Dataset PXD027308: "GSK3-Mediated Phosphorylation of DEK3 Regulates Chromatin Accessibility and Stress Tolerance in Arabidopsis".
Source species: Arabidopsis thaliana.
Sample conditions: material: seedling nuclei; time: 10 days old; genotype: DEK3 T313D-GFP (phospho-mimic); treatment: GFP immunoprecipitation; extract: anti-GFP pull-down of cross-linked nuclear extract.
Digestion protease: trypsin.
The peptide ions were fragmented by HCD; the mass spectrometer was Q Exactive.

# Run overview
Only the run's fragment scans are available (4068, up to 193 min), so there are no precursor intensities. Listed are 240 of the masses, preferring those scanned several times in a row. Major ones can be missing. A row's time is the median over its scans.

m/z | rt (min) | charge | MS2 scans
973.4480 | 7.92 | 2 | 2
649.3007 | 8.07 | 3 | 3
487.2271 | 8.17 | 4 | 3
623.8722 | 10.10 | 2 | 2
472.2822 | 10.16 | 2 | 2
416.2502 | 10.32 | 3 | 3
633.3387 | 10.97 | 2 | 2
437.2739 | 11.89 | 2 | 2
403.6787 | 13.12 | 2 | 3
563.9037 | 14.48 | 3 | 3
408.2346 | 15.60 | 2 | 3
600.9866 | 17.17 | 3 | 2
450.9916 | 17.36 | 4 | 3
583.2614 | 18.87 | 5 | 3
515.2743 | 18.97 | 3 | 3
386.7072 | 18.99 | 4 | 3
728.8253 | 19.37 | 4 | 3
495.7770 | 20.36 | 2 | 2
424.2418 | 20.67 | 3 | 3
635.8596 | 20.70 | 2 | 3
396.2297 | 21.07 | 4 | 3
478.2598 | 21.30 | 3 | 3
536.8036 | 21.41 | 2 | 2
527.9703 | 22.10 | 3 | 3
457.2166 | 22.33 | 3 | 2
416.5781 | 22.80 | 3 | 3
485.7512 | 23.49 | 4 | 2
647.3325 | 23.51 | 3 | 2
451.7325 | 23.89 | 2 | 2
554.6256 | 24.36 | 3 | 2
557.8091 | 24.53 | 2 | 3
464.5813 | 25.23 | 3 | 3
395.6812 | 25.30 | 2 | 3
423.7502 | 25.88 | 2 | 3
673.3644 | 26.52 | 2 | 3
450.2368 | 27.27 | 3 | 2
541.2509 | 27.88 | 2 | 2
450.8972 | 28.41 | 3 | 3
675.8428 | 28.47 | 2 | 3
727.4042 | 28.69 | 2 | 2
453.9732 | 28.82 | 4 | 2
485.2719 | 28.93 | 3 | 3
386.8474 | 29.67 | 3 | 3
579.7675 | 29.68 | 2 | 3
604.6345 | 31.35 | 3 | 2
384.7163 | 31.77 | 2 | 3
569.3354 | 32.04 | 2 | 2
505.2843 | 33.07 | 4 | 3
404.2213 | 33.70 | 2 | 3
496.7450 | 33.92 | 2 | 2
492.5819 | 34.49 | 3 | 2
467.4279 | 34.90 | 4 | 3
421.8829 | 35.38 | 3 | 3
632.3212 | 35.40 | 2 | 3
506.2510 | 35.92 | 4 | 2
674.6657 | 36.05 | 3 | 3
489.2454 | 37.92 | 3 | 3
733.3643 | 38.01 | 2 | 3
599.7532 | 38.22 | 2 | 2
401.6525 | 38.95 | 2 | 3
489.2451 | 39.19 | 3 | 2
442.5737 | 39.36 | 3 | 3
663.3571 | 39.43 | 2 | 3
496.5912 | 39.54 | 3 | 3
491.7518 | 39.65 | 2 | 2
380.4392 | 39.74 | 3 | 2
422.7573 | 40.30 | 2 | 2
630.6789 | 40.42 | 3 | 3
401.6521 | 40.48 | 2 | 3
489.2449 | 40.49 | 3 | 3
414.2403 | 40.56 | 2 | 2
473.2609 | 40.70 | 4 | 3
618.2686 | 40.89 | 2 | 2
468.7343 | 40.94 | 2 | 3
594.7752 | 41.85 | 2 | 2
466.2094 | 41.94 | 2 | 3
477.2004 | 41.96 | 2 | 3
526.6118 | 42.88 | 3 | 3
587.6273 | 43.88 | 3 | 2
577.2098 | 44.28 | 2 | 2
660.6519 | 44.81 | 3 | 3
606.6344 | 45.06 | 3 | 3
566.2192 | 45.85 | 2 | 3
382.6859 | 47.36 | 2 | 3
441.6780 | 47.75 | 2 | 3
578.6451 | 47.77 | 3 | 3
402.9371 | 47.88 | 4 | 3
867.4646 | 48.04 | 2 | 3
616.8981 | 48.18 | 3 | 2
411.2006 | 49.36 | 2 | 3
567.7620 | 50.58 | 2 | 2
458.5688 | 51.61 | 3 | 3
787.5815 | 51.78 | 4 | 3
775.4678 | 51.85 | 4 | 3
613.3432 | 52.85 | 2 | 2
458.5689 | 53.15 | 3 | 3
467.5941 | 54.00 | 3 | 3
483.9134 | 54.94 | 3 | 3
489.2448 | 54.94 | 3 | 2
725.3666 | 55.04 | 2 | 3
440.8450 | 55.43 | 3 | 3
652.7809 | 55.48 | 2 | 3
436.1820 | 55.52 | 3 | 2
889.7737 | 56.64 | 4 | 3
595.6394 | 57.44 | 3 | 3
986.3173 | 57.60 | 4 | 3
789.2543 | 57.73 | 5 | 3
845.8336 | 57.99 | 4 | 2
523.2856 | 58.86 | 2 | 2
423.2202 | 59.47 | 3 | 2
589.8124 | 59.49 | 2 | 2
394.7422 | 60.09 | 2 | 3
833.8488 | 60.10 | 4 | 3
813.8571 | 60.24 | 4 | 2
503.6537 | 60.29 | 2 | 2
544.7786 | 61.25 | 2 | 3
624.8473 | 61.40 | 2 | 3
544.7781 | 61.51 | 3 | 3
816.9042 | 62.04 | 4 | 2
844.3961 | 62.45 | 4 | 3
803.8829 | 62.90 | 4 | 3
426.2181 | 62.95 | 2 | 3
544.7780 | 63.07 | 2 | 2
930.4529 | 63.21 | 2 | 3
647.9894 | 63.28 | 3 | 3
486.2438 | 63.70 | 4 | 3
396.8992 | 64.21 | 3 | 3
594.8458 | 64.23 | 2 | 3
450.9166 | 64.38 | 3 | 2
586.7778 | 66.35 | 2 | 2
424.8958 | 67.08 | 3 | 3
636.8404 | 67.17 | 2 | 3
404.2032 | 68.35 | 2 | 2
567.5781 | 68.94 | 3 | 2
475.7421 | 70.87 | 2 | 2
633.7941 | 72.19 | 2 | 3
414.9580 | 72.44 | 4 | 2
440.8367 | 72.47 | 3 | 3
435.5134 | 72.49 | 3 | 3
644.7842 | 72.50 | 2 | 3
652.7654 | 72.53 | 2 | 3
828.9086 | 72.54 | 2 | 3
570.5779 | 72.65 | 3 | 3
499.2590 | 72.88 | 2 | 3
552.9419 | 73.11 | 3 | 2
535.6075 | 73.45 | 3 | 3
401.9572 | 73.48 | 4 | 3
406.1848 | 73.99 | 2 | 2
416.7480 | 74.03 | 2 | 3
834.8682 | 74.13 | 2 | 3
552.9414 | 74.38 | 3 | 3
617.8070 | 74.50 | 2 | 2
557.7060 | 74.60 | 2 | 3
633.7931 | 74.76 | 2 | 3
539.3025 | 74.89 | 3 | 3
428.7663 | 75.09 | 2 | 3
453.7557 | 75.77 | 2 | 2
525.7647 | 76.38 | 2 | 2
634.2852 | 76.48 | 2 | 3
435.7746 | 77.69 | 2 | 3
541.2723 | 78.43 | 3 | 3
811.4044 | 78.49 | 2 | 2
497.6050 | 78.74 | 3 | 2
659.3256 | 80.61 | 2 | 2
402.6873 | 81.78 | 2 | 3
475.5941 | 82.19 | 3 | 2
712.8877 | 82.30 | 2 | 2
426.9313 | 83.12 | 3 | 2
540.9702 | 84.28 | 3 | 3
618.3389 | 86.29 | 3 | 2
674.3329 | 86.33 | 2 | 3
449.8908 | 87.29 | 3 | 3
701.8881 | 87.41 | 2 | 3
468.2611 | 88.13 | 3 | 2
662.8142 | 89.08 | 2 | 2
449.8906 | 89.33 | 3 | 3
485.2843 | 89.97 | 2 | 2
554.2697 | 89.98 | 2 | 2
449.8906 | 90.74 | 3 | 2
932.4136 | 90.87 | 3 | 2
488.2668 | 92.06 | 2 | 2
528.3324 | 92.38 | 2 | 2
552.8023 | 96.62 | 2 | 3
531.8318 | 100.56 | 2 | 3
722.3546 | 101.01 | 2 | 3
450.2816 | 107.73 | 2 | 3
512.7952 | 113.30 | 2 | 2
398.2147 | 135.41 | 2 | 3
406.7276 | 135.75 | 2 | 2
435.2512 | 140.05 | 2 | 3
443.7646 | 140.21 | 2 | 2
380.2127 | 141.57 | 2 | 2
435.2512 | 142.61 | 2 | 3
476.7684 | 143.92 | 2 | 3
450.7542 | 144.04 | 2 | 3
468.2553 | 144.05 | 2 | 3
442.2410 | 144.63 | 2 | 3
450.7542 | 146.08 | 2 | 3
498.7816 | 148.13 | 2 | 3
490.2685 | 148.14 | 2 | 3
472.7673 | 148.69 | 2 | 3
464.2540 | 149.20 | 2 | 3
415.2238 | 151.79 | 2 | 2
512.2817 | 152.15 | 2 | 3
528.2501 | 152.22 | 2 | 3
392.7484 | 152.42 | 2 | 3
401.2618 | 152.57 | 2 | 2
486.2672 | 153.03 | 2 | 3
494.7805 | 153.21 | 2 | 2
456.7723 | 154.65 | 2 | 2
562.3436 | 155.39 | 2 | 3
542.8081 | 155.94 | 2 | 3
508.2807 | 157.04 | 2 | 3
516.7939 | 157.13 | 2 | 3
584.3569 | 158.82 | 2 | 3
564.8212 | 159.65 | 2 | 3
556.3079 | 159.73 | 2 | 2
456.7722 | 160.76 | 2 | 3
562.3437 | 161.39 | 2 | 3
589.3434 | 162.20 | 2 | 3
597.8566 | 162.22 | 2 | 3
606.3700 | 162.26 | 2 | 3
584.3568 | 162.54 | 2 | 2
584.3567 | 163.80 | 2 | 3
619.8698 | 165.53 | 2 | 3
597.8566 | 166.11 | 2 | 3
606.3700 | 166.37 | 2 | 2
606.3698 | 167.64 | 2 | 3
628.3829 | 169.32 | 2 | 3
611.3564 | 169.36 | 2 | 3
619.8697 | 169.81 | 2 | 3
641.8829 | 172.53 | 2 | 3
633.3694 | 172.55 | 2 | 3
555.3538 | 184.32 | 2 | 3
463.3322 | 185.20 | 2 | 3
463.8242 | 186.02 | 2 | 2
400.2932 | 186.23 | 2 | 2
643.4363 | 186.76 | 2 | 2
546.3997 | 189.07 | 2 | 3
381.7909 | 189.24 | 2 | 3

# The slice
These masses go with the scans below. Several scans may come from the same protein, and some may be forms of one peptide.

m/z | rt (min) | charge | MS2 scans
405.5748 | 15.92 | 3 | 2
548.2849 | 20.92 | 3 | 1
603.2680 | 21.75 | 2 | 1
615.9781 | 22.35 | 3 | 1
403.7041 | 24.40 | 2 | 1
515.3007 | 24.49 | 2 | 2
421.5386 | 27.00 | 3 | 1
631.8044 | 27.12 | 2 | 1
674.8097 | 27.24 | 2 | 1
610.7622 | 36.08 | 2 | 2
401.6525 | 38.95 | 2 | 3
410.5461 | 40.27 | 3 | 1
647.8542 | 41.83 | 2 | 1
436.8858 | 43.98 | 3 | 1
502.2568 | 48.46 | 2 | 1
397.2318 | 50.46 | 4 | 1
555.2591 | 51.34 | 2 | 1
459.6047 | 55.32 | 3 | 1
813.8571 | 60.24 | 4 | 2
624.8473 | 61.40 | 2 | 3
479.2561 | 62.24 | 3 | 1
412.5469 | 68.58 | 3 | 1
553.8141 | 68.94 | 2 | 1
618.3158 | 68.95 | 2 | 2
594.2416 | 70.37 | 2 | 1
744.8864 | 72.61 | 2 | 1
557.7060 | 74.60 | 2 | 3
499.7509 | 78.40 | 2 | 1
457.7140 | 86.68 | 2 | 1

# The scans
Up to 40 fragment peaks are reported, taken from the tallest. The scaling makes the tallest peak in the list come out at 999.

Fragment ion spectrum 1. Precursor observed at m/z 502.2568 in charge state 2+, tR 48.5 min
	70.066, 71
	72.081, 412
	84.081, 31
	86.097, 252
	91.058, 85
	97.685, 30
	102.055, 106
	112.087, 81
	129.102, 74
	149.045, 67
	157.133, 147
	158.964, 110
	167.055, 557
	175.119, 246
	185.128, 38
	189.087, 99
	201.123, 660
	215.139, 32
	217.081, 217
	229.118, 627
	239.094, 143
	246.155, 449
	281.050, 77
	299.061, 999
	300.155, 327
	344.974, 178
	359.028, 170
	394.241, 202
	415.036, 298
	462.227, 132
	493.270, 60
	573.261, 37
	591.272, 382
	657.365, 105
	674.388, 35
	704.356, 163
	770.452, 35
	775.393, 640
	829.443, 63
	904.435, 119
Peptide: VEAIETDAR
Certainty: 0.99
Source protein: Chromatin remodeling protein SHL (SHL, Q9FEN9)
Annotation:
mz,ion
72.081,imm(V)
86.097,imm(L/I)
102.055,imm(E)
112.087,imm(R-NH3)
157.133,int. AI-CO
175.119,y1
185.128,int. AI
189.087,int. TD-CO
201.123,a2
217.081,int. TD
229.118,b2
246.155,y2
300.155,b3
462.227,y4
573.261,y5-H2O
591.272,y5
704.356,y6
775.393,y7
904.435,y8

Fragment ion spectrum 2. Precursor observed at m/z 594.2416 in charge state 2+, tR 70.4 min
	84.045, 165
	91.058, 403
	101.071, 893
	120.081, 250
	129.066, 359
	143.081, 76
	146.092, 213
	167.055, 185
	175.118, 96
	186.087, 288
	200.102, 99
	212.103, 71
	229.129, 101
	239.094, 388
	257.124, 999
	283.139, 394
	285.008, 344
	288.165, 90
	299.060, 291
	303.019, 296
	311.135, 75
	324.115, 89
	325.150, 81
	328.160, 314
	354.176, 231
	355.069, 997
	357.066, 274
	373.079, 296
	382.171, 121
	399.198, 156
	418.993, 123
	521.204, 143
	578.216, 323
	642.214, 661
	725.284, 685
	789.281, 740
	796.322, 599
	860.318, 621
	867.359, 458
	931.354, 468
Peptide: AGQAAFGNM[+15.9949]C[+45.9877]R
Certainty: 0.90
Source protein: Large ribosomal subunit protein uL4z (RPL4A, Q9SF40) (or a close relative)
Annotation:
mz,ion
84.045,imm(Q-NH3)
101.071,a2
120.081,imm(F)
129.066,b2
143.081,int. AA
175.118,y1
186.087,int. GQ
200.102,int. QA
229.129,a3
257.124,b3
311.135,b4-NH3
324.115,y2
328.160,b4
382.171,b5-NH3
399.198,b5
578.216,y5-CH4SO
642.214,y5
725.284,y6-CH4SO
789.281,y6
796.322,y7-CH4SO
860.318,y7
867.359,y8-CH4SO
931.354,y8

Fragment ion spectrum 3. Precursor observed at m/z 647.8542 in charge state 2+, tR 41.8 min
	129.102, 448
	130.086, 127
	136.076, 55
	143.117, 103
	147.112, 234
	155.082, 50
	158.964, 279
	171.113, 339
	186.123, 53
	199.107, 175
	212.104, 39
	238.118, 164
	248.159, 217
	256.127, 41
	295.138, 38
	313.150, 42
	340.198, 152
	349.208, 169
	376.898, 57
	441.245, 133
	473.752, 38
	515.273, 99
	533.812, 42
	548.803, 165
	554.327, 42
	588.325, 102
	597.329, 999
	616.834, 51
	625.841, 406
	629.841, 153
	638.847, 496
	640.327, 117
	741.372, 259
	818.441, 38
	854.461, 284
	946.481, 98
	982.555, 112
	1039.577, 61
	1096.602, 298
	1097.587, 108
Peptide: TPGGKLTYQTTK
Certainty: 0.99
Source protein: Large ribosomal subunit protein eL34y (RPL34B, Q9FE65)
Annotation:
mz,ion
129.102,y1-H2O
130.086,y1-NH3
136.076,imm(Y)
147.112,y1
155.082,int. PG
171.113,a2
186.123,int. GK
199.107,b2
212.104,int. PGG
238.118,b3-H2O
248.159,y2
256.127,b3
295.138,b4-H2O
313.150,b4
340.198,int. PGGK
349.208,y3
441.245,b5
473.752,b9²⁺
515.273,b10-H2O²⁺
548.803,y10²⁺
554.327,b6
588.325,y11-H2O²⁺
597.329,y11²⁺
638.847,p-H2O²⁺
640.327,y5
741.372,y6
818.441,b8
854.461,y7
982.555,y8
1039.577,y9
1096.602,y10

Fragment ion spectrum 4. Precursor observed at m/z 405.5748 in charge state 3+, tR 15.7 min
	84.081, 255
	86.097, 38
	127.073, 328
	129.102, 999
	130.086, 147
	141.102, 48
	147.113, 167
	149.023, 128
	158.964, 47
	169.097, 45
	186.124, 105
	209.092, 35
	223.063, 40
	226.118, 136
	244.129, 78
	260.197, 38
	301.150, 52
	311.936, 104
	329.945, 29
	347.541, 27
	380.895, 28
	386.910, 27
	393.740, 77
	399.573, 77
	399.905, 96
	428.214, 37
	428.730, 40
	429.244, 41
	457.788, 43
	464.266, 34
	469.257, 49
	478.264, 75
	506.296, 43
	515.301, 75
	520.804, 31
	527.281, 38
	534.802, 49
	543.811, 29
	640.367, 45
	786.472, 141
Peptide: GKDKPSDKVLK
Certainty: 0.99
Source protein: DEK domain-containing chromatin-associated protein 3 (DEK3, Q9SUA1)
Annotation:
mz,ion
84.081,imm(K-NH3)
86.097,imm(L/I)
129.102,y1-H2O
130.086,y1-NH3
147.113,y1
169.097,b2-NH3
186.124,b2
260.197,y2
301.150,b3
393.740,y7²⁺
399.573,p-H2O³⁺
399.905,p-H2O³⁺ M+1
428.214,int. DKPS
428.730,b8²⁺
429.244,b4
457.788,y8²⁺
469.257,b9-H2O²⁺
478.264,b9²⁺
506.296,y9-H2O²⁺
515.301,y9²⁺
527.281,int. PSDKV
534.802,b10²⁺
640.367,int. PSDKVL
786.472,y7

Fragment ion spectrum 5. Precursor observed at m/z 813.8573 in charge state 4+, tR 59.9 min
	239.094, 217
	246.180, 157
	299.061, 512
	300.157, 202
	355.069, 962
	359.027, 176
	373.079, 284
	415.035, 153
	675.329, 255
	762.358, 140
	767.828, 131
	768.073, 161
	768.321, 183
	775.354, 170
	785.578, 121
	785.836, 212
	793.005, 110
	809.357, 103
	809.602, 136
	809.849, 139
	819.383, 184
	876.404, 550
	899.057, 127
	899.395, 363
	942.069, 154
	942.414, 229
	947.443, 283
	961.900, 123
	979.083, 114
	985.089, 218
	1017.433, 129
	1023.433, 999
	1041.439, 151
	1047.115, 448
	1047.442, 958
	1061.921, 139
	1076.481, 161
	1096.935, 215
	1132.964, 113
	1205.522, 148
Peptide: LADEEEEEEKKEEDSEKEEAGGSGGGEEVK
Certainty: 0.99
Source protein: DEK domain-containing chromatin-associated protein 3 (DEK3, Q9SUA1)
Annotation:
mz,ion
246.180,y2
300.157,b3
675.329,y7
762.358,y8
767.828,y28⁴⁺
768.073,y28⁴⁺ M+1
768.321,y28⁴⁺ M+2
775.354,y16²⁺
785.578,y29⁴⁺
785.836,b13-H2O²⁺
793.005,b20³⁺
809.357,p-H2O⁴⁺
809.602,p-NH3⁴⁺
809.849,p-NH3⁴⁺ M+1
819.383,y9
876.404,y10
899.057,y25³⁺
899.395,y25³⁺ M+1
942.069,y26³⁺
947.443,y11
961.900,y19²⁺
985.089,y27³⁺
1017.433,y20-NH3²⁺
1023.433,y28³⁺
1047.115,y29³⁺
1047.442,y29³⁺ M+1
1076.481,y12
1205.522,y13

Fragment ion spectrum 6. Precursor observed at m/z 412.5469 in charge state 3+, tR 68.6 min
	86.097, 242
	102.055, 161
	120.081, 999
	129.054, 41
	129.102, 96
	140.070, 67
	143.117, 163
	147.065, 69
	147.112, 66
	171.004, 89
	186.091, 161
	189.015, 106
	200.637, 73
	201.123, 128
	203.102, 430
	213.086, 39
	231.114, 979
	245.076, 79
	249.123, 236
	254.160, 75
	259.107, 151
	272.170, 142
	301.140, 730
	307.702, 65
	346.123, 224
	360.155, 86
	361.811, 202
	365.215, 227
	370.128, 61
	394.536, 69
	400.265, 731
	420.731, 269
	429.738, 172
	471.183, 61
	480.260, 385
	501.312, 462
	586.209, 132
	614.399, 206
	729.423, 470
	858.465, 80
Peptide: EFTEDLTPRK
Certainty: 0.99
Source protein: DEK domain-containing chromatin-associated protein 3 (DEK3, Q9SUA1)
Annotation:
mz,ion
86.097,imm(L/I)
102.055,a1
120.081,imm(F)
129.102,y1-H2O
147.112,y1
200.637,y3²⁺
245.076,int. ED
249.123,a2
254.160,int. PR
259.107,b2-H2O
307.702,y5²⁺
346.123,int. TED
360.155,b3-H2O
365.215,y6²⁺
400.265,y3
420.731,y7-H2O²⁺
429.738,y7²⁺
480.260,y8²⁺
501.312,y4
614.399,y5
729.423,y6
858.465,y7

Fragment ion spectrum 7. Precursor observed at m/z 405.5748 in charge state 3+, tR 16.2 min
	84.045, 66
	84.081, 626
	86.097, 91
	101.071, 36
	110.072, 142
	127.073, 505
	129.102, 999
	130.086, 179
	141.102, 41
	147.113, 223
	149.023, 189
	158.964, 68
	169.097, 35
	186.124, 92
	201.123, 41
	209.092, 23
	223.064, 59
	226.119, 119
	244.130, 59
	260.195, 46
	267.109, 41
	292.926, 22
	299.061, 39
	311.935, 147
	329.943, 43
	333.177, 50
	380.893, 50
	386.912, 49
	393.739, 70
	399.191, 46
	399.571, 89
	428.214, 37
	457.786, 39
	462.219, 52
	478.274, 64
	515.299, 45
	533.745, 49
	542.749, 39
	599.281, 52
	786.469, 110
Same precursor as scan 4. Shared peaks include scan 4's b2, y1, y2, y7, y7²⁺, y8²⁺ and y9²⁺.
Peptide: GKDKPSDKVLK
Certainty: 0.99
Source protein: DEK domain-containing chromatin-associated protein 3 (DEK3, Q9SUA1)
Annotation:
mz,ion
84.081,imm(K-NH3)
86.097,imm(L/I)
129.102,y1-H2O
130.086,y1-NH3
147.113,y1
169.097,b2-NH3
186.124,b2
260.195,y2
393.739,y7²⁺
399.571,p-H2O³⁺
428.214,int. DKPS
457.786,y8²⁺
515.299,y9²⁺
786.469,y7

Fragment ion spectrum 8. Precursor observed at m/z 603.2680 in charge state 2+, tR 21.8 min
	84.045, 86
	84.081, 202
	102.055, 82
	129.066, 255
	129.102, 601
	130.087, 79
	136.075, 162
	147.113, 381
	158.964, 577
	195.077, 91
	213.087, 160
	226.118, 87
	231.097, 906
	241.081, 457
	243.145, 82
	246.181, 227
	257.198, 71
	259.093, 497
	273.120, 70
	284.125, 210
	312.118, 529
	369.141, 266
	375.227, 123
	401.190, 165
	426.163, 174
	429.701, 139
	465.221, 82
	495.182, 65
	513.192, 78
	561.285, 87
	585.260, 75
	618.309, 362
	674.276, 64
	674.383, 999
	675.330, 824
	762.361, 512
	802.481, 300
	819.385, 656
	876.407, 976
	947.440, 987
Relative to scan 5, the neutral mass is about 2046.88 Da lighter. The peaks in common include scan 5's y2, y7, y8, y9, y10 and y11.
Peptide: EEAGGSGGGEEVK
Certainty: 0.99
Source protein: DEK domain-containing chromatin-associated protein 3 (DEK3, Q9SUA1)
Annotation:
mz,ion
84.045,imm(E-H2O)
84.081,imm(K-NH3)
102.055,a1
129.066,int. AG
129.102,y1-H2O
130.087,y1-NH3
147.113,y1
231.097,a2
241.081,b2-H2O
246.181,y2
259.093,b2
273.120,int. AGGS
312.118,b3-H2O
369.141,b4-H2O
375.227,y3
401.190,y9-H2O²⁺
426.163,b5-H2O
429.701,y10-H2O²⁺
465.221,y11-H2O²⁺
513.192,b6-H2O
561.285,y5
618.309,y6
675.330,y7
762.361,y8
819.385,y9
876.407,y10
947.440,y11

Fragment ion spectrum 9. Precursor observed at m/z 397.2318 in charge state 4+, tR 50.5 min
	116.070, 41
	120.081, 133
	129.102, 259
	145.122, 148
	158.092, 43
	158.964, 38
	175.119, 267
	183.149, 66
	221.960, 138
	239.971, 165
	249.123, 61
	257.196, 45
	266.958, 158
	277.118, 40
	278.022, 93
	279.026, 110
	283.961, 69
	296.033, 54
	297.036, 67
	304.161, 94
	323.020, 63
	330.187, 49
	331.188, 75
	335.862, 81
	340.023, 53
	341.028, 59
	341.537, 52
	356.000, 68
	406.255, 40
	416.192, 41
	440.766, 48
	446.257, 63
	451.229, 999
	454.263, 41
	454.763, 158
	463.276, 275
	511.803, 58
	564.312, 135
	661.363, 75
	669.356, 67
Peptide: KKPEKVTNPLFER
Certainty: 0.99
Source protein: Large ribosomal subunit protein eL8y (RPL7AB, Q9LZH9)
Annotation:
mz,ion
120.081,imm(F)
129.102,b2²⁺
158.092,y1-NH3
175.119,y1
249.123,int. FE-CO
257.196,b2
277.118,int. FE
304.161,y2
331.188,y5²⁺
341.537,b9³⁺
406.255,b7²⁺
451.229,y3
454.263,int. PEKV
454.763,b8-NH3²⁺
463.276,b8²⁺
511.803,b9²⁺
564.312,y4
661.363,y5
669.356,int. PEKVTN

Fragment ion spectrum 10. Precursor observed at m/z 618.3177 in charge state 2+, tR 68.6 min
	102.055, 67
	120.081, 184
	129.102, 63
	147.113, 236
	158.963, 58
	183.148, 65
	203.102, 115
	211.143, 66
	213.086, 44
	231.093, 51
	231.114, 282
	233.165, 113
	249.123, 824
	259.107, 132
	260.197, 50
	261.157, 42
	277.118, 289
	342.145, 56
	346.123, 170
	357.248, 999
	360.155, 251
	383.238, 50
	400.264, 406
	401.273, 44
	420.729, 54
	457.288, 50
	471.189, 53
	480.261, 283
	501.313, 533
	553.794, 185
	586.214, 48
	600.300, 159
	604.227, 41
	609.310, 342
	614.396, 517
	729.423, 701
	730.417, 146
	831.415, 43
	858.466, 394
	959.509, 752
The same neutral mass as scan 6, at another charge and at about the same time. The peaks in common include scan 6's y1, y3, y4, y5, y6, y7 and y8²⁺.
Peptide: EFTEDLTPRK
Certainty: 0.99
Source protein: DEK domain-containing chromatin-associated protein 3 (DEK3, Q9SUA1)
Annotation:
mz,ion
102.055,a1
120.081,imm(F)
129.102,y1-H2O
147.113,y1
249.123,a2
259.107,b2-H2O
277.118,b2
346.123,int. TED
360.155,b3-H2O
383.238,y3-NH3
400.264,y3
420.729,y7-H2O²⁺
480.261,y8²⁺
501.313,y4
553.794,y9²⁺
604.227,b5-H2O
609.310,p-H2O²⁺
614.396,y5
729.423,y6
858.466,y7
959.509,y8

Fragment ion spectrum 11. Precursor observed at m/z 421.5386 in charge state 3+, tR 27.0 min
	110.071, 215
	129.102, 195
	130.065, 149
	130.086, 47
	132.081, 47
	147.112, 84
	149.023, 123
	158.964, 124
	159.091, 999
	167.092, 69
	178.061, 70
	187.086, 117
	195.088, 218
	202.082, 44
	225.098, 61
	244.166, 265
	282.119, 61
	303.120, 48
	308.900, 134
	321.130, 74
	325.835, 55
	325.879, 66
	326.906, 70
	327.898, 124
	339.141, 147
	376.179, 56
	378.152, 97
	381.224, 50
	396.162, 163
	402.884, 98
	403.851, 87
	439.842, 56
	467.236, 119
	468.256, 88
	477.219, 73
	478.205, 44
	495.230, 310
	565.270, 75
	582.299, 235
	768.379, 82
Peptide: GHSNVWNSHPK
Certainty: 0.99
Source protein: Small ribosomal subunit protein uS14z/uS14y/uS14x (RPS29A, Q680P8)
Annotation:
mz,ion
110.071,imm(H)
129.102,y1-H2O
130.086,y1-NH3
147.112,y1
159.091,imm(W)
167.092,a2
195.088,b2
202.082,int. SN
225.098,int. HS
244.166,y2
282.119,b3
321.130,int. HSN-H2O
339.141,int. HSN
376.179,y6-NH3²⁺
378.152,b4-H2O
381.224,y3
396.162,b4
467.236,a5
468.256,y4
477.219,b5-H2O
478.205,b5-NH3
495.230,b5
565.270,y5-NH3
582.299,y5
768.379,y6

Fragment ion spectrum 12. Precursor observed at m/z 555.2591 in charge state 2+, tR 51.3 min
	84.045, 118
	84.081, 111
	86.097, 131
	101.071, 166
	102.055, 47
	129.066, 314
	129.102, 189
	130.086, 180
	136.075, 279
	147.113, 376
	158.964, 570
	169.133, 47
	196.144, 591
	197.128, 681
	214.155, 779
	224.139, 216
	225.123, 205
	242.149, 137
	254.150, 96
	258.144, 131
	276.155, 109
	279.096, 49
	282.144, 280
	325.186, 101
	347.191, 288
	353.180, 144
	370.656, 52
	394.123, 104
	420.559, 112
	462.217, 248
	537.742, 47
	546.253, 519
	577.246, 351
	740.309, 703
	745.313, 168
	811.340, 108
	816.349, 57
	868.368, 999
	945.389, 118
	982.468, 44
Peptide: QIGAYDDAEK
Certainty: 0.99
Source protein: Large ribosomal subunit protein uL4z (RPL4A, Q9SF40) (or a close relative)
Annotation:
mz,ion
84.045,imm(E-H2O)
84.081,imm(K-NH3)
86.097,imm(L/I)
101.071,a1
102.055,imm(E)
129.066,int. GA
129.102,y1-H2O
130.086,y1-NH3
136.075,imm(Y)
147.113,y1
214.155,a2
224.139,b2-H2O
225.123,b2-NH3
242.149,b2
258.144,y2-H2O
276.155,y2
279.096,int. YD
282.144,b3-NH3
347.191,y3
353.180,b4-NH3
370.656,y6²⁺
394.123,int. YDD
462.217,y4
546.253,p-H2O²⁺
577.246,y5
740.309,y6
745.313,b7-H2O
811.340,y7
816.349,b8-H2O
868.368,y8
945.389,b9-H2O

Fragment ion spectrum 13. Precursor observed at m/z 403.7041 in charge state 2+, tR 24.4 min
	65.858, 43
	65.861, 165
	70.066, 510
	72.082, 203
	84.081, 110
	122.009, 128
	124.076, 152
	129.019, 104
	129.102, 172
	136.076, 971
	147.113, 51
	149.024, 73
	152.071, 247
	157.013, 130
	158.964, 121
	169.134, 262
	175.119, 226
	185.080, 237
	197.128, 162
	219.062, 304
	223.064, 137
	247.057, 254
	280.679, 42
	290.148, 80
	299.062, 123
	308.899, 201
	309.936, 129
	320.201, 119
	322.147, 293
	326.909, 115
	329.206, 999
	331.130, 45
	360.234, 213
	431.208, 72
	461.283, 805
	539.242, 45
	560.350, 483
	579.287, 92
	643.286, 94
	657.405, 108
Peptide: C[+45.9877]PVTGKR
Certainty: 0.90
Source protein: Large ribosomal subunit protein eL34y (RPL34B, Q9FE65) (or a close relative)
Annotation:
mz,ion
70.066,imm(P)
72.082,imm(V)
84.081,imm(K-NH3)
122.009,a1
169.134,int. PV-CO
175.119,y1
197.128,int. PV
219.062,a2
247.057,b2
280.679,y5²⁺
320.201,y6-H2O²⁺
329.206,y6²⁺
360.234,y3
461.283,y4
560.350,y5
657.405,y6

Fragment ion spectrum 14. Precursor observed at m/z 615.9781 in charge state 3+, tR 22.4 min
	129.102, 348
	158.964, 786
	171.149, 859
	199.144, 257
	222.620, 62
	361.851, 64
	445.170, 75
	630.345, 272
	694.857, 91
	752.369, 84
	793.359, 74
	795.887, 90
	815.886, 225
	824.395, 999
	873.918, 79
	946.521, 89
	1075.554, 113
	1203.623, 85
Peptide: VVGSDNAQESTKPKEEK
Certainty: 0.99
Source protein: Sister chromatid cohesion protein PDS5 homolog C (PDS5C, Q8GUP3)
Annotation:
mz,ion
129.102,y1-H2O
171.149,a2
199.144,b2
630.345,y5
694.857,y12²⁺
752.369,y13²⁺
795.887,y14²⁺
815.886,y15-NH3²⁺
824.395,y15²⁺
946.521,y8
1075.554,y9
1203.623,y10

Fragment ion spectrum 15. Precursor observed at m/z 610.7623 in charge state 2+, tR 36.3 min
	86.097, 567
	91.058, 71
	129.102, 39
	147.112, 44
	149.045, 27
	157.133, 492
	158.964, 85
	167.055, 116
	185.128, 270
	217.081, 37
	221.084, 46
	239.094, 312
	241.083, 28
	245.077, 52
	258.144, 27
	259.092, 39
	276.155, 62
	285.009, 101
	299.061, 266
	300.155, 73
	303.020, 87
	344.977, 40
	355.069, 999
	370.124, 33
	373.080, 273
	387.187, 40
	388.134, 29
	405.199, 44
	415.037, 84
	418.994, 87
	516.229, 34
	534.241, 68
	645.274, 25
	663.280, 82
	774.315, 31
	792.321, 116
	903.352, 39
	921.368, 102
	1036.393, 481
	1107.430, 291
Peptide: LADEEEEEEK
Certainty: 0.99
Source protein: DEK domain-containing chromatin-associated protein 3 (DEK3, Q9SUA1)
Annotation:
mz,ion
86.097,imm(L/I)
129.102,y1-H2O
147.112,y1
157.133,a2
185.128,b2
217.081,int. DE-CO
241.083,int. EE-H2O
245.077,int. DE
258.144,y2-H2O
259.092,int. EE
276.155,y2
300.155,b3
370.124,int. EEE-H2O
387.187,y3-H2O
388.134,int. EEE
405.199,y3
516.229,y4-H2O
534.241,y4
645.274,y5-H2O
663.280,y5
774.315,y6-H2O
792.321,y6
903.352,y7-H2O
921.368,y7
1036.393,y8
1107.430,y9

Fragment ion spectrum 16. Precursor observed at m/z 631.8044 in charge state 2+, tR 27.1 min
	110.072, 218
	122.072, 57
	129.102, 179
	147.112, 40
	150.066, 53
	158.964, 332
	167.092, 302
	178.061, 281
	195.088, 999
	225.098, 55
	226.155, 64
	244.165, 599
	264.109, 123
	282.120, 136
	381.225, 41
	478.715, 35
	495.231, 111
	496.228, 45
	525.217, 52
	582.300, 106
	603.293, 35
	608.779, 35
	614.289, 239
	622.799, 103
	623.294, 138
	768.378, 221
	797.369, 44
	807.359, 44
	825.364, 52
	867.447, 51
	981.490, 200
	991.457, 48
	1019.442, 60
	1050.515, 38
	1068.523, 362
The same neutral mass as scan 11, at another charge and at about the same time. Shared peaks include that scan's b2, b3, b5, y1, y2, y3, y5 and y6.
Peptide: GHSNVWNSHPK
Certainty: 0.99
Source protein: Small ribosomal subunit protein uS14z/uS14y/uS14x (RPS29A, Q680P8)
Annotation:
mz,ion
110.072,imm(H)
129.102,y1-H2O
147.112,y1
167.092,a2
195.088,b2
225.098,int. HS
226.155,y2-H2O
244.165,y2
264.109,b3-H2O
282.120,b3
381.225,y3
495.231,b5
525.217,int. WNSH
582.300,y5
603.293,y10²⁺
622.799,p-H2O²⁺
623.294,p-NH3²⁺
768.378,y6
867.447,y7
981.490,y8
1019.442,b9
1050.515,y9-H2O
1068.523,y9

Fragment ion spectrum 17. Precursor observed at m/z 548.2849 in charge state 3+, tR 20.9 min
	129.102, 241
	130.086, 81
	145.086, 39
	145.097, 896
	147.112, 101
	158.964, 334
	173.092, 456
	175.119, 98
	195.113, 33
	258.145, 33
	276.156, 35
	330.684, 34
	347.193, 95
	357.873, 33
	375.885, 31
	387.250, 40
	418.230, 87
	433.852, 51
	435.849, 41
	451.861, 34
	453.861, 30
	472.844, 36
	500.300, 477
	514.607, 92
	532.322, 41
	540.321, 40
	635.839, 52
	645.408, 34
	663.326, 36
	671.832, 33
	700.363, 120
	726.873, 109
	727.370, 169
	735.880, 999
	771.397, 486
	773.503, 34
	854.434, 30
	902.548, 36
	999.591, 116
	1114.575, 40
Peptide: TAAERPVEENKAAEK
Certainty: 0.99
Source protein: Histone H2B.1 (At1g07790, Q9LQQ4)
Annotation:
mz,ion
129.102,y1-H2O
130.086,y1-NH3
145.097,a2
147.112,y1
173.092,b2
258.145,y2-H2O
276.156,y2
330.684,y6²⁺
347.193,y3
418.230,y4
635.839,y11²⁺
700.363,y12²⁺
726.873,y13-H2O²⁺
727.370,y13-NH3²⁺
735.880,y13²⁺
771.397,y14²⁺
854.434,b8
1114.575,y10

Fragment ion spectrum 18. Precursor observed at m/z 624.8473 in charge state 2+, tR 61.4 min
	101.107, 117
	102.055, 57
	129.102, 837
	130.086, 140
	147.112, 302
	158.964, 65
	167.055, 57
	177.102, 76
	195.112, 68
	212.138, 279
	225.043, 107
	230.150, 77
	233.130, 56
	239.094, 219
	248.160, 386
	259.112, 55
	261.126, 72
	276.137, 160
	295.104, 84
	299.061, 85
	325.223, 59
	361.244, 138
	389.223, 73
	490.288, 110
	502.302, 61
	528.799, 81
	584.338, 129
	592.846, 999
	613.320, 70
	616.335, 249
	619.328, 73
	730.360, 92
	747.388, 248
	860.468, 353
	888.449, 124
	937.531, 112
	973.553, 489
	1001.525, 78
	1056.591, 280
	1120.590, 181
Peptide: KM[Oxidation]IIQEELTK
Certainty: 0.99
Source protein: DEK domain-containing chromatin-associated protein 3 (DEK3, Q9SUA1)
Annotation:
mz,ion
101.107,a1
102.055,imm(E)
129.102,y1-H2O
130.086,y1-NH3
147.112,y1
212.138,b2-CH4SO
230.150,y2-H2O
233.130,int. M[Oxidation]I-CO
248.160,y2
259.112,b2-NH3
261.126,int. M[Oxidation]I
276.137,b2
325.223,b3-CH4SO
361.244,y3
389.223,b3
490.288,y4
502.302,b4
592.846,p-CH4SO²⁺
616.335,p-NH3²⁺
619.328,y5
730.360,y6-NH3
747.388,y6
860.468,y7
888.449,b7
937.531,b8-CH4SO
973.553,y8
1001.525,b8
1056.591,y9-CH4SO
1120.590,y9

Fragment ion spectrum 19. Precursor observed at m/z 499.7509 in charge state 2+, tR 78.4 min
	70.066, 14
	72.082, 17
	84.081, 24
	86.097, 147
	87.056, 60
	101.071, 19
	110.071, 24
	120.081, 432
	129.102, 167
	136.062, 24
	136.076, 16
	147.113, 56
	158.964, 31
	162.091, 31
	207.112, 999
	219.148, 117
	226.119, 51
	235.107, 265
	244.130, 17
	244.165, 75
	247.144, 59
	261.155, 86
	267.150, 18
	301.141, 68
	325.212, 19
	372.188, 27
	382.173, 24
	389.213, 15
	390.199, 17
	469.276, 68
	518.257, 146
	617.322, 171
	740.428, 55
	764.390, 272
Peptide: SFFVQ[Deamidated]QNK
Certainty: 0.75
Close rivals: SFFVQQ[Deamidated]NK (prob. 0.25)
Same sequence; the site is what is uncertain.
Source protein: Large ribosomal subunit protein bL32c (rpl32, P61847)
Annotation (top candidate):
mz,ion
72.082,imm(V)
84.081,imm(K-NH3)
87.056,imm(N)
101.071,imm(Q)
120.081,imm(F)
129.102,y1-H2O
147.113,y1
207.112,a2
219.148,int. FV-CO
235.107,b2
244.130,y2-NH3
247.144,int. FV
261.155,y2
372.188,y3-NH3
382.173,b3
389.213,y3
518.257,y4
617.322,y5
764.390,y6

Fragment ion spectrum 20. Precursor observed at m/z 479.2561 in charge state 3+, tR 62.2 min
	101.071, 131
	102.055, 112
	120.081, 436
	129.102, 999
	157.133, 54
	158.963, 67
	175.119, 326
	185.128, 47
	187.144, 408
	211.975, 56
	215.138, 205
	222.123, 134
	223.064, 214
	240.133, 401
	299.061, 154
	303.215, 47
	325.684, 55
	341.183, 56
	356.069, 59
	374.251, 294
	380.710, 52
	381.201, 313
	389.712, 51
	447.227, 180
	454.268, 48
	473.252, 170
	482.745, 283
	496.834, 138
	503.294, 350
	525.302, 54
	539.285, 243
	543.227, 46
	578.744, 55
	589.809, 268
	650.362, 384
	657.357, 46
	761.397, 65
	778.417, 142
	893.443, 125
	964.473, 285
Peptide: EKTLADQFEAKR
Certainty: 0.99
Source protein: Large ribosomal subunit protein eL19z (RPL19B, Q9LUQ6)
Annotation:
mz,ion
101.071,imm(Q)
102.055,a1
120.081,imm(F)
157.133,int. LA-CO
175.119,y1
185.128,int. LA
187.144,int. TL-CO
215.138,int. TL
240.133,b2-H2O
303.215,y2
325.684,y5²⁺
341.183,b3-H2O
374.251,y3
380.710,y6-H2O²⁺
381.201,y6-NH3²⁺
389.712,y6²⁺
447.227,y7²⁺
454.268,b4-H2O
473.252,p-H2O³⁺
482.745,y8²⁺
503.294,y4
525.302,b5-H2O
539.285,y9²⁺
589.809,y10²⁺
650.362,y5
761.397,y6-NH3
778.417,y6
893.443,y7
964.473,y8

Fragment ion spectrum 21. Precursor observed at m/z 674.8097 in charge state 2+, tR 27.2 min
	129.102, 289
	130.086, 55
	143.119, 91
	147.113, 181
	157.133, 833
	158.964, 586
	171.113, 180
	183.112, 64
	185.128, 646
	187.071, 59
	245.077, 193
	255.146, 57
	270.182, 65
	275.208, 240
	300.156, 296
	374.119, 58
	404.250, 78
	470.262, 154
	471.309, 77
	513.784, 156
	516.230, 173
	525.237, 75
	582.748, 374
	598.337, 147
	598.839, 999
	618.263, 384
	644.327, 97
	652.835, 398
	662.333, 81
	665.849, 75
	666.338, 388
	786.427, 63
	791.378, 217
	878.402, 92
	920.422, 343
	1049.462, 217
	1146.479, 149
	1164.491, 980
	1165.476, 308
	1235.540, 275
Relative to scan 15, this peptide measures about 128.09 Da heavier. Recurring here: scan 15's b2, b3 and y1. Moved by the same mass: that scan's y2 to 404.250 (y3 here), y4 to 662.333 (y5 here), y5 to 791.378 (y6 here), y6 to 920.422 (y7 here), y7 to 1049.462 (y8 here).
Peptide: LADEEEEEEKK
Certainty: 0.99
Source protein: DEK domain-containing chromatin-associated protein 3 (DEK3, Q9SUA1)
Annotation:
mz,ion
129.102,y1-H2O
130.086,y1-NH3
147.113,y1
157.133,a2
185.128,b2
187.071,int. AD
245.077,int. DE
275.208,y2
300.156,b3
374.119,int. DEE
404.250,y3
516.230,y8-H2O²⁺
525.237,y8²⁺
582.748,y9²⁺
618.263,y10²⁺
644.327,y5-H2O
662.333,y5
791.378,y6
920.422,y7
1049.462,y8
1146.479,y9-H2O
1164.491,y9

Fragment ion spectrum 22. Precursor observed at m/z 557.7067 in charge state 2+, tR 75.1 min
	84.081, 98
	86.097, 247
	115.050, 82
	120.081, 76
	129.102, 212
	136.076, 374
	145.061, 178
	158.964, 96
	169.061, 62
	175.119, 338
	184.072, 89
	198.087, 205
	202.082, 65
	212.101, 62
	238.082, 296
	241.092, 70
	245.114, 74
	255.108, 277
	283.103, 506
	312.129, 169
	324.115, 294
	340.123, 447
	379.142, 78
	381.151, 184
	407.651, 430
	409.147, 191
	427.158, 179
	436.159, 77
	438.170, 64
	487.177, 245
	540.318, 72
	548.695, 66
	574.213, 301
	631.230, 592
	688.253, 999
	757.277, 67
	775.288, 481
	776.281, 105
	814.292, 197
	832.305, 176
Peptide: [-17.0265]-QGGGGSGGSYC[+45.9877]R
Certainty: 0.90
Source protein: Glycine-rich protein 3 (GRP3, Q9SL15)
Annotation:
mz,ion
115.050,int. GG
136.076,imm(Y)
145.061,int. GS
169.061,b2
175.119,y1
184.072,int. GGS-H2O
198.087,a3
202.082,int. GGS
255.108,a4
283.103,b4
312.129,a5
324.115,y2
340.123,b5
379.142,y7-H2O²⁺
407.651,y8-H2O²⁺
409.147,b6-H2O
427.158,b6
436.159,y9-H2O²⁺
487.177,y3
548.695,p-H2O²⁺
574.213,y4
631.230,y5
688.253,y6
757.277,y7-H2O
775.288,y7
814.292,y8-H2O
832.305,y8

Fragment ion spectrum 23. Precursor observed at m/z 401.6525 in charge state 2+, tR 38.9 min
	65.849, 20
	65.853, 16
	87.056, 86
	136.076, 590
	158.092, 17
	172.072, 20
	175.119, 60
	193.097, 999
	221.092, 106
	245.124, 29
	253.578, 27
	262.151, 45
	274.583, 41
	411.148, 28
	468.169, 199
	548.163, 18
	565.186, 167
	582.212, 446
Peptide: GYNGC[+45.9877]SR
Certainty: 0.90
Source protein: Glycine-rich protein 3 (GRP3, Q9SL15)
Annotation:
mz,ion
87.056,imm(N)
136.076,imm(Y)
158.092,y1-NH3
172.072,int. NG
175.119,y1
193.097,a2
221.092,b2
245.124,y2-NH3
262.151,y2
411.148,y3
468.169,y4
565.186,y5-NH3
582.212,y5

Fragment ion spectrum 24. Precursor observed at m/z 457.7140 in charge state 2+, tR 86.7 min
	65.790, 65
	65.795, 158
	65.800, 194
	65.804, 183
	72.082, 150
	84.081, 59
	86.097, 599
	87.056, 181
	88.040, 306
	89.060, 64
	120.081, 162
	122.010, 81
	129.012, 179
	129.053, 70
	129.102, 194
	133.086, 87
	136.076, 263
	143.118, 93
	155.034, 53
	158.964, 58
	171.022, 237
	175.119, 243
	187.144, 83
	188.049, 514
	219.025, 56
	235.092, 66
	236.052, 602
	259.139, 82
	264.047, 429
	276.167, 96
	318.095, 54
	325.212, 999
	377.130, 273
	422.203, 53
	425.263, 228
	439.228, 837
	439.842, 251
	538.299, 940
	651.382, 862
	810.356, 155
Peptide: NC[+45.9877]LVYTR
Certainty: 0.90
Source protein: Transmembrane protein (At5g38980, A0A654G6D2)
Annotation:
mz,ion
72.082,imm(V)
86.097,imm(L/I)
87.056,a1
136.076,imm(Y)
175.119,y1
236.052,a2
259.139,y2-NH3
264.047,b2
276.167,y2
377.130,b3
422.203,y3-NH3
439.228,y3
538.299,y4
651.382,y5

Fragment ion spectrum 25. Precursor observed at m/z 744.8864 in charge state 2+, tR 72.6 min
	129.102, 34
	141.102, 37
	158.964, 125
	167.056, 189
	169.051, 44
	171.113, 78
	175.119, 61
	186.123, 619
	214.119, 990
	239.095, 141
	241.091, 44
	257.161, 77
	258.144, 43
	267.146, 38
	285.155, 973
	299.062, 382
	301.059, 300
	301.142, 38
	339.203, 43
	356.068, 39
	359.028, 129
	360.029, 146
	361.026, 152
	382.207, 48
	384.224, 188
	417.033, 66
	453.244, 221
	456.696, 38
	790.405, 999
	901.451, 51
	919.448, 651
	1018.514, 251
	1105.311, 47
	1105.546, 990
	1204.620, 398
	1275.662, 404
Peptide: NVAVSVEPTSSSGVR
Certainty: 0.99
Source protein: Sister chromatid cohesion protein PDS5 homolog D (PDS5D, A8MRD9)
Annotation:
mz,ion
171.113,int. VA
175.119,y1
186.123,a2
214.119,b2
257.161,a3
258.144,int. AVS
267.146,b3-H2O
285.155,b3
384.224,b4
453.244,b5-H2O
790.405,y8
919.448,y9
1018.514,y10
1105.546,y11
1204.620,y12
1275.662,y13

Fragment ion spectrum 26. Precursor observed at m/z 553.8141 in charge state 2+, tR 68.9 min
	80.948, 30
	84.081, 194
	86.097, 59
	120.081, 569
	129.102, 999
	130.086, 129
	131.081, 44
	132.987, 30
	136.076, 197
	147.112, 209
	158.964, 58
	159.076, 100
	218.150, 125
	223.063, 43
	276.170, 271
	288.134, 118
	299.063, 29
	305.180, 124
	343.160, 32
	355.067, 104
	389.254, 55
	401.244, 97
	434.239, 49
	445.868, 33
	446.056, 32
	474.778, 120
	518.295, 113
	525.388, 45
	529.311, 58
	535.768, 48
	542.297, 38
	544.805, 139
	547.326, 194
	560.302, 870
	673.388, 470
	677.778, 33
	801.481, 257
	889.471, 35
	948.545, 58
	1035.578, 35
Peptide: ASFKLPSASAK
Certainty: 0.99
Source protein: Histone H1.1 (At1g06760, P26568)
Annotation:
mz,ion
84.081,imm(K-NH3)
86.097,imm(L/I)
120.081,imm(F)
129.102,y1-H2O
130.086,y1-NH3
131.081,a2
147.112,y1
159.076,b2
218.150,y2
276.170,int. FK
288.134,b3-H2O
305.180,y3
343.160,int. PSAS
389.254,int. FKL
401.244,y8²⁺
434.239,b4
474.778,y9²⁺
518.295,y10²⁺
529.311,b5-H2O
542.297,y6-H2O
544.805,p-H2O²⁺
547.326,b5
560.302,y6
673.388,y7
801.481,y8
889.471,b9
948.545,y9
1035.578,y10

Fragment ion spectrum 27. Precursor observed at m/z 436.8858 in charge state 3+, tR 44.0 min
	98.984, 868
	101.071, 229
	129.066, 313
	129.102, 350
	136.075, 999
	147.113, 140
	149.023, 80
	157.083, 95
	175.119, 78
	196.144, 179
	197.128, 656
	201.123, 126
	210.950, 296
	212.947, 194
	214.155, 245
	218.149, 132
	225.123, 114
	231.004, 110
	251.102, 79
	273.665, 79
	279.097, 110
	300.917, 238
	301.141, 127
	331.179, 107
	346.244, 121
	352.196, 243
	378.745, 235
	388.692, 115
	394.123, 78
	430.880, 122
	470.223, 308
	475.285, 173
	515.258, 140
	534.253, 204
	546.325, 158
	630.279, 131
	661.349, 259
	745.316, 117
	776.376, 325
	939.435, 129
Against scan 12, this peptide measures about 199.13 Da heavier. The peaks in common include scan 12's y1. Shifted by that mass: scan 12's y2 to 475.285 (y4 here), y3 to 546.325 (y5 here), y4 to 661.349 (y6 here), y5 to 776.376 (y7 here), y6 to 939.435 (y8 here).
Peptide: QIGAYDDAEKAK
Certainty: 0.99
Source protein: Large ribosomal subunit protein uL4z (RPL4A, Q9SF40) (or a close relative)
Annotation:
mz,ion
101.071,a1
129.066,int. GA
129.102,y1-H2O
136.075,imm(Y)
147.113,y1
201.123,y2-NH3
214.155,a2
218.149,y2
225.123,b2-NH3
251.102,int. YD-CO
273.665,y5²⁺
279.097,int. YD
331.179,y6²⁺
346.244,y3
352.196,b4-H2O
388.692,y7²⁺
394.123,int. YDD
430.880,p-H2O³⁺
470.223,y8²⁺
475.285,y4
515.258,b5-H2O
534.253,y10²⁺
546.325,y5
661.349,y6
745.316,b7-H2O
776.376,y7
939.435,y8

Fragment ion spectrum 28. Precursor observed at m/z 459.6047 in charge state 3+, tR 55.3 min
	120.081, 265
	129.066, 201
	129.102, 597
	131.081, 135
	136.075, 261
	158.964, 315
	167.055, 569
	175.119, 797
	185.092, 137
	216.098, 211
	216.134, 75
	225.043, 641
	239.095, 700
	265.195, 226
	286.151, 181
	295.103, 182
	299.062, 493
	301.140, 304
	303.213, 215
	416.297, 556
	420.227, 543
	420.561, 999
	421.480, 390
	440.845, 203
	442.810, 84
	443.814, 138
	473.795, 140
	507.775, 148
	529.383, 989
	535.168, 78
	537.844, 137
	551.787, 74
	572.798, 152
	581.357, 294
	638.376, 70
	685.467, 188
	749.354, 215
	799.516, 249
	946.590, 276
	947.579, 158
Peptide: TNSKFNGVILKR
Certainty: 0.99
Source protein: Large ribosomal subunit protein eL18y (RPL18B, P42791)
Annotation:
mz,ion
120.081,imm(F)
175.119,y1
216.098,b2
265.195,y4²⁺
303.213,y2
416.297,y3
473.795,y8²⁺
529.383,y4
537.844,y9²⁺
581.357,y10²⁺
638.376,y11²⁺
685.467,y6
749.354,b7
799.516,y7
946.590,y8

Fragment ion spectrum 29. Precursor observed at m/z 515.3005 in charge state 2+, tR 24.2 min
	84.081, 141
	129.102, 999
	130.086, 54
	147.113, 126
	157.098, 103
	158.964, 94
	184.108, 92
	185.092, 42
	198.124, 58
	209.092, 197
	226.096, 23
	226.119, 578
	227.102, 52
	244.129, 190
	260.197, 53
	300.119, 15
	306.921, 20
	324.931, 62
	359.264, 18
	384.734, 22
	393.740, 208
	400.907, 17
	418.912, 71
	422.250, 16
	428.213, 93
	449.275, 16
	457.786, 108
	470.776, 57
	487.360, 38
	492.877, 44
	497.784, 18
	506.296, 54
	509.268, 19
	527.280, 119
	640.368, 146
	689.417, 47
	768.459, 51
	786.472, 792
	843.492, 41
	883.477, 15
Against scan 4, this peptide measures about 185.12 Da lighter. The peaks in common include scan 4's y1, y2, y7, y7²⁺ and y8²⁺. Moved by the same mass: that scan's b4 to 244.129 (b2 here).
Peptide: DKPSDKVLK
Certainty: 0.99
Source protein: DEK domain-containing chromatin-associated protein 3 (DEK3, Q9SUA1)
Annotation:
mz,ion
84.081,imm(K-NH3)
129.102,y1-H2O
130.086,y1-NH3
147.113,y1
157.098,int. PS-CO
185.092,int. PS
226.119,b2-H2O
227.102,b2-NH3
244.129,b2
260.197,y2
300.119,int. PSD
359.264,y3
384.734,y7-H2O²⁺
393.740,y7²⁺
428.213,b4
449.275,y8-NH3²⁺
457.786,y8²⁺
487.360,y4
506.296,p-H2O²⁺
527.280,int. PSDKV
640.368,int. PSDKVL
689.417,y6
768.459,y7-H2O
786.472,y7

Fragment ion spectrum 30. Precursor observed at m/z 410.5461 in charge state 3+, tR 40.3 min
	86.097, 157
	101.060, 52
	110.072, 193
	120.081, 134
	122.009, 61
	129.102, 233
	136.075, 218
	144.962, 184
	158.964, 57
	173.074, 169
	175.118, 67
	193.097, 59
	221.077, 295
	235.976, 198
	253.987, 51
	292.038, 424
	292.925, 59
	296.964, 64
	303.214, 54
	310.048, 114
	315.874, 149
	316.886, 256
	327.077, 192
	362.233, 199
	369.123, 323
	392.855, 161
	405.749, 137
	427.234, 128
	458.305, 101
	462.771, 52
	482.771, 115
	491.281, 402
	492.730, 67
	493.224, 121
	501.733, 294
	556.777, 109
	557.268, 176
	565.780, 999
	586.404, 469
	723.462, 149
Peptide: VC[+45.9877]GNSHGLIRK
Certainty: 0.90
Source protein: Small ribosomal subunit protein uS14z/uS14y/uS14x (RPS29A, Q680P8)
Annotation:
mz,ion
86.097,imm(L/I)
110.072,imm(H)
129.102,y1-H2O
221.077,a2
303.214,y2
362.233,y6²⁺
405.749,y7²⁺
462.771,y8²⁺
482.771,y9-NH3²⁺
491.281,y9²⁺
556.777,y10-H2O²⁺
557.268,y10-NH3²⁺
565.780,y10²⁺
586.404,y5
723.462,y6

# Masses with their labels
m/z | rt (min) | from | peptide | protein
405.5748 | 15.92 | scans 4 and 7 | GKDKPSDKVLK | DEK3
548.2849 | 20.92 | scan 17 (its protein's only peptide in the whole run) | TAAERPVEENKAAEK | At1g07790 (rests on one peptide)
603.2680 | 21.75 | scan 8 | EEAGGSGGGEEVK | DEK3
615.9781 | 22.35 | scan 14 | VVGSDNAQESTKPKEEK | PDS5C
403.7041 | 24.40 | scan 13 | C[+45.9877]PVTGKR | RPL34B (or a close relative)
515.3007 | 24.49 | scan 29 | DKPSDKVLK | DEK3
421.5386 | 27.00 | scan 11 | GHSNVWNSHPK | RPS29A
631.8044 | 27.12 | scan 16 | GHSNVWNSHPK | RPS29A
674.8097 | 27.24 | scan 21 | LADEEEEEEKK | DEK3
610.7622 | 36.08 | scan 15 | LADEEEEEEK | DEK3
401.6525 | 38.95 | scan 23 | GYNGC[+45.9877]SR | GRP3
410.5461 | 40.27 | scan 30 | VC[+45.9877]GNSHGLIRK | RPS29A
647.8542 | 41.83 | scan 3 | TPGGKLTYQTTK | RPL34B
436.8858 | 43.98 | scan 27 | QIGAYDDAEKAK | RPL4A (or a close relative)
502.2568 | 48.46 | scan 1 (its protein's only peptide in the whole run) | VEAIETDAR | SHL (rests on one peptide)
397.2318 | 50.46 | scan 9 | KKPEKVTNPLFER | RPL7AB
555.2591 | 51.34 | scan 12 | QIGAYDDAEK | RPL4A (or a close relative)
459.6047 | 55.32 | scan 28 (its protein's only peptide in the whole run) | TNSKFNGVILKR | RPL18B (rests on one peptide)
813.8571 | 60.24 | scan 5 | LADEEEEEEKKEEDSEKEEAGGSGGGEEVK | DEK3
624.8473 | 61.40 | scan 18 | KM[Oxidation]IIQEELTK | DEK3
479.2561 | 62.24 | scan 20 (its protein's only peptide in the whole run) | EKTLADQFEAKR | RPL19B (rests on one peptide)
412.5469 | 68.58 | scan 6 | EFTEDLTPRK | DEK3
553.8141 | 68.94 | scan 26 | ASFKLPSASAK | At1g06760
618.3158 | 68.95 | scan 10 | EFTEDLTPRK | DEK3
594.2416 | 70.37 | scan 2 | AGQAAFGNM[+15.9949]C[+45.9877]R | RPL4A (or a close relative)
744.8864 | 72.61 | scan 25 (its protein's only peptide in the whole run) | NVAVSVEPTSSSGVR | PDS5D (rests on one peptide)
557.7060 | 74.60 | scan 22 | [-17.0265]-QGGGGSGGSYC[+45.9877]R | GRP3
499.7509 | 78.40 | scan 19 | SFFVQ[Deamidated]QNK (site uncertain) | rpl32
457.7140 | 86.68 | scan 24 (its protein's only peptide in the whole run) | NC[+45.9877]LVYTR | Transmembrane protein (A0A654G6D2) (rests on one peptide)

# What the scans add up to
- Scans 2, 12 and 27: 3 peptides of Large ribosomal subunit protein uL4z (RPL4A, Q9SF40). These scans cover residues 92-102 and 178-189 of its 406 residues. Each could also come from a close relative.
- Scans 3 and 13: 2 peptides of Large ribosomal subunit protein eL34y (RPL34B, Q9FE65). These scans cover residues 25-36 and 44-50 of its 119 residues. 1 of the peptides could also come from a close relative.
- Scans 4, 5, 6, 7, 8, 10, 15, 18, 21 and 29: 8 peptides of DEK domain-containing chromatin-associated protein 3 (DEK3, Q9SUA1). These scans cover residues 673-683, 710-719 and 723-762 of its 763 residues.
- Scans 11, 16 and 30: 2 peptides of Small ribosomal subunit protein uS14z/uS14y/uS14x (RPS29A, Q680P8). These scans cover residues 2-12 and 23-33 of its 56 residues.
- Scans 22 and 23: 2 peptides of Glycine-rich protein 3 (GRP3, Q9SL15). These scans cover residues 106-117 and 124-130 of its 145 residues.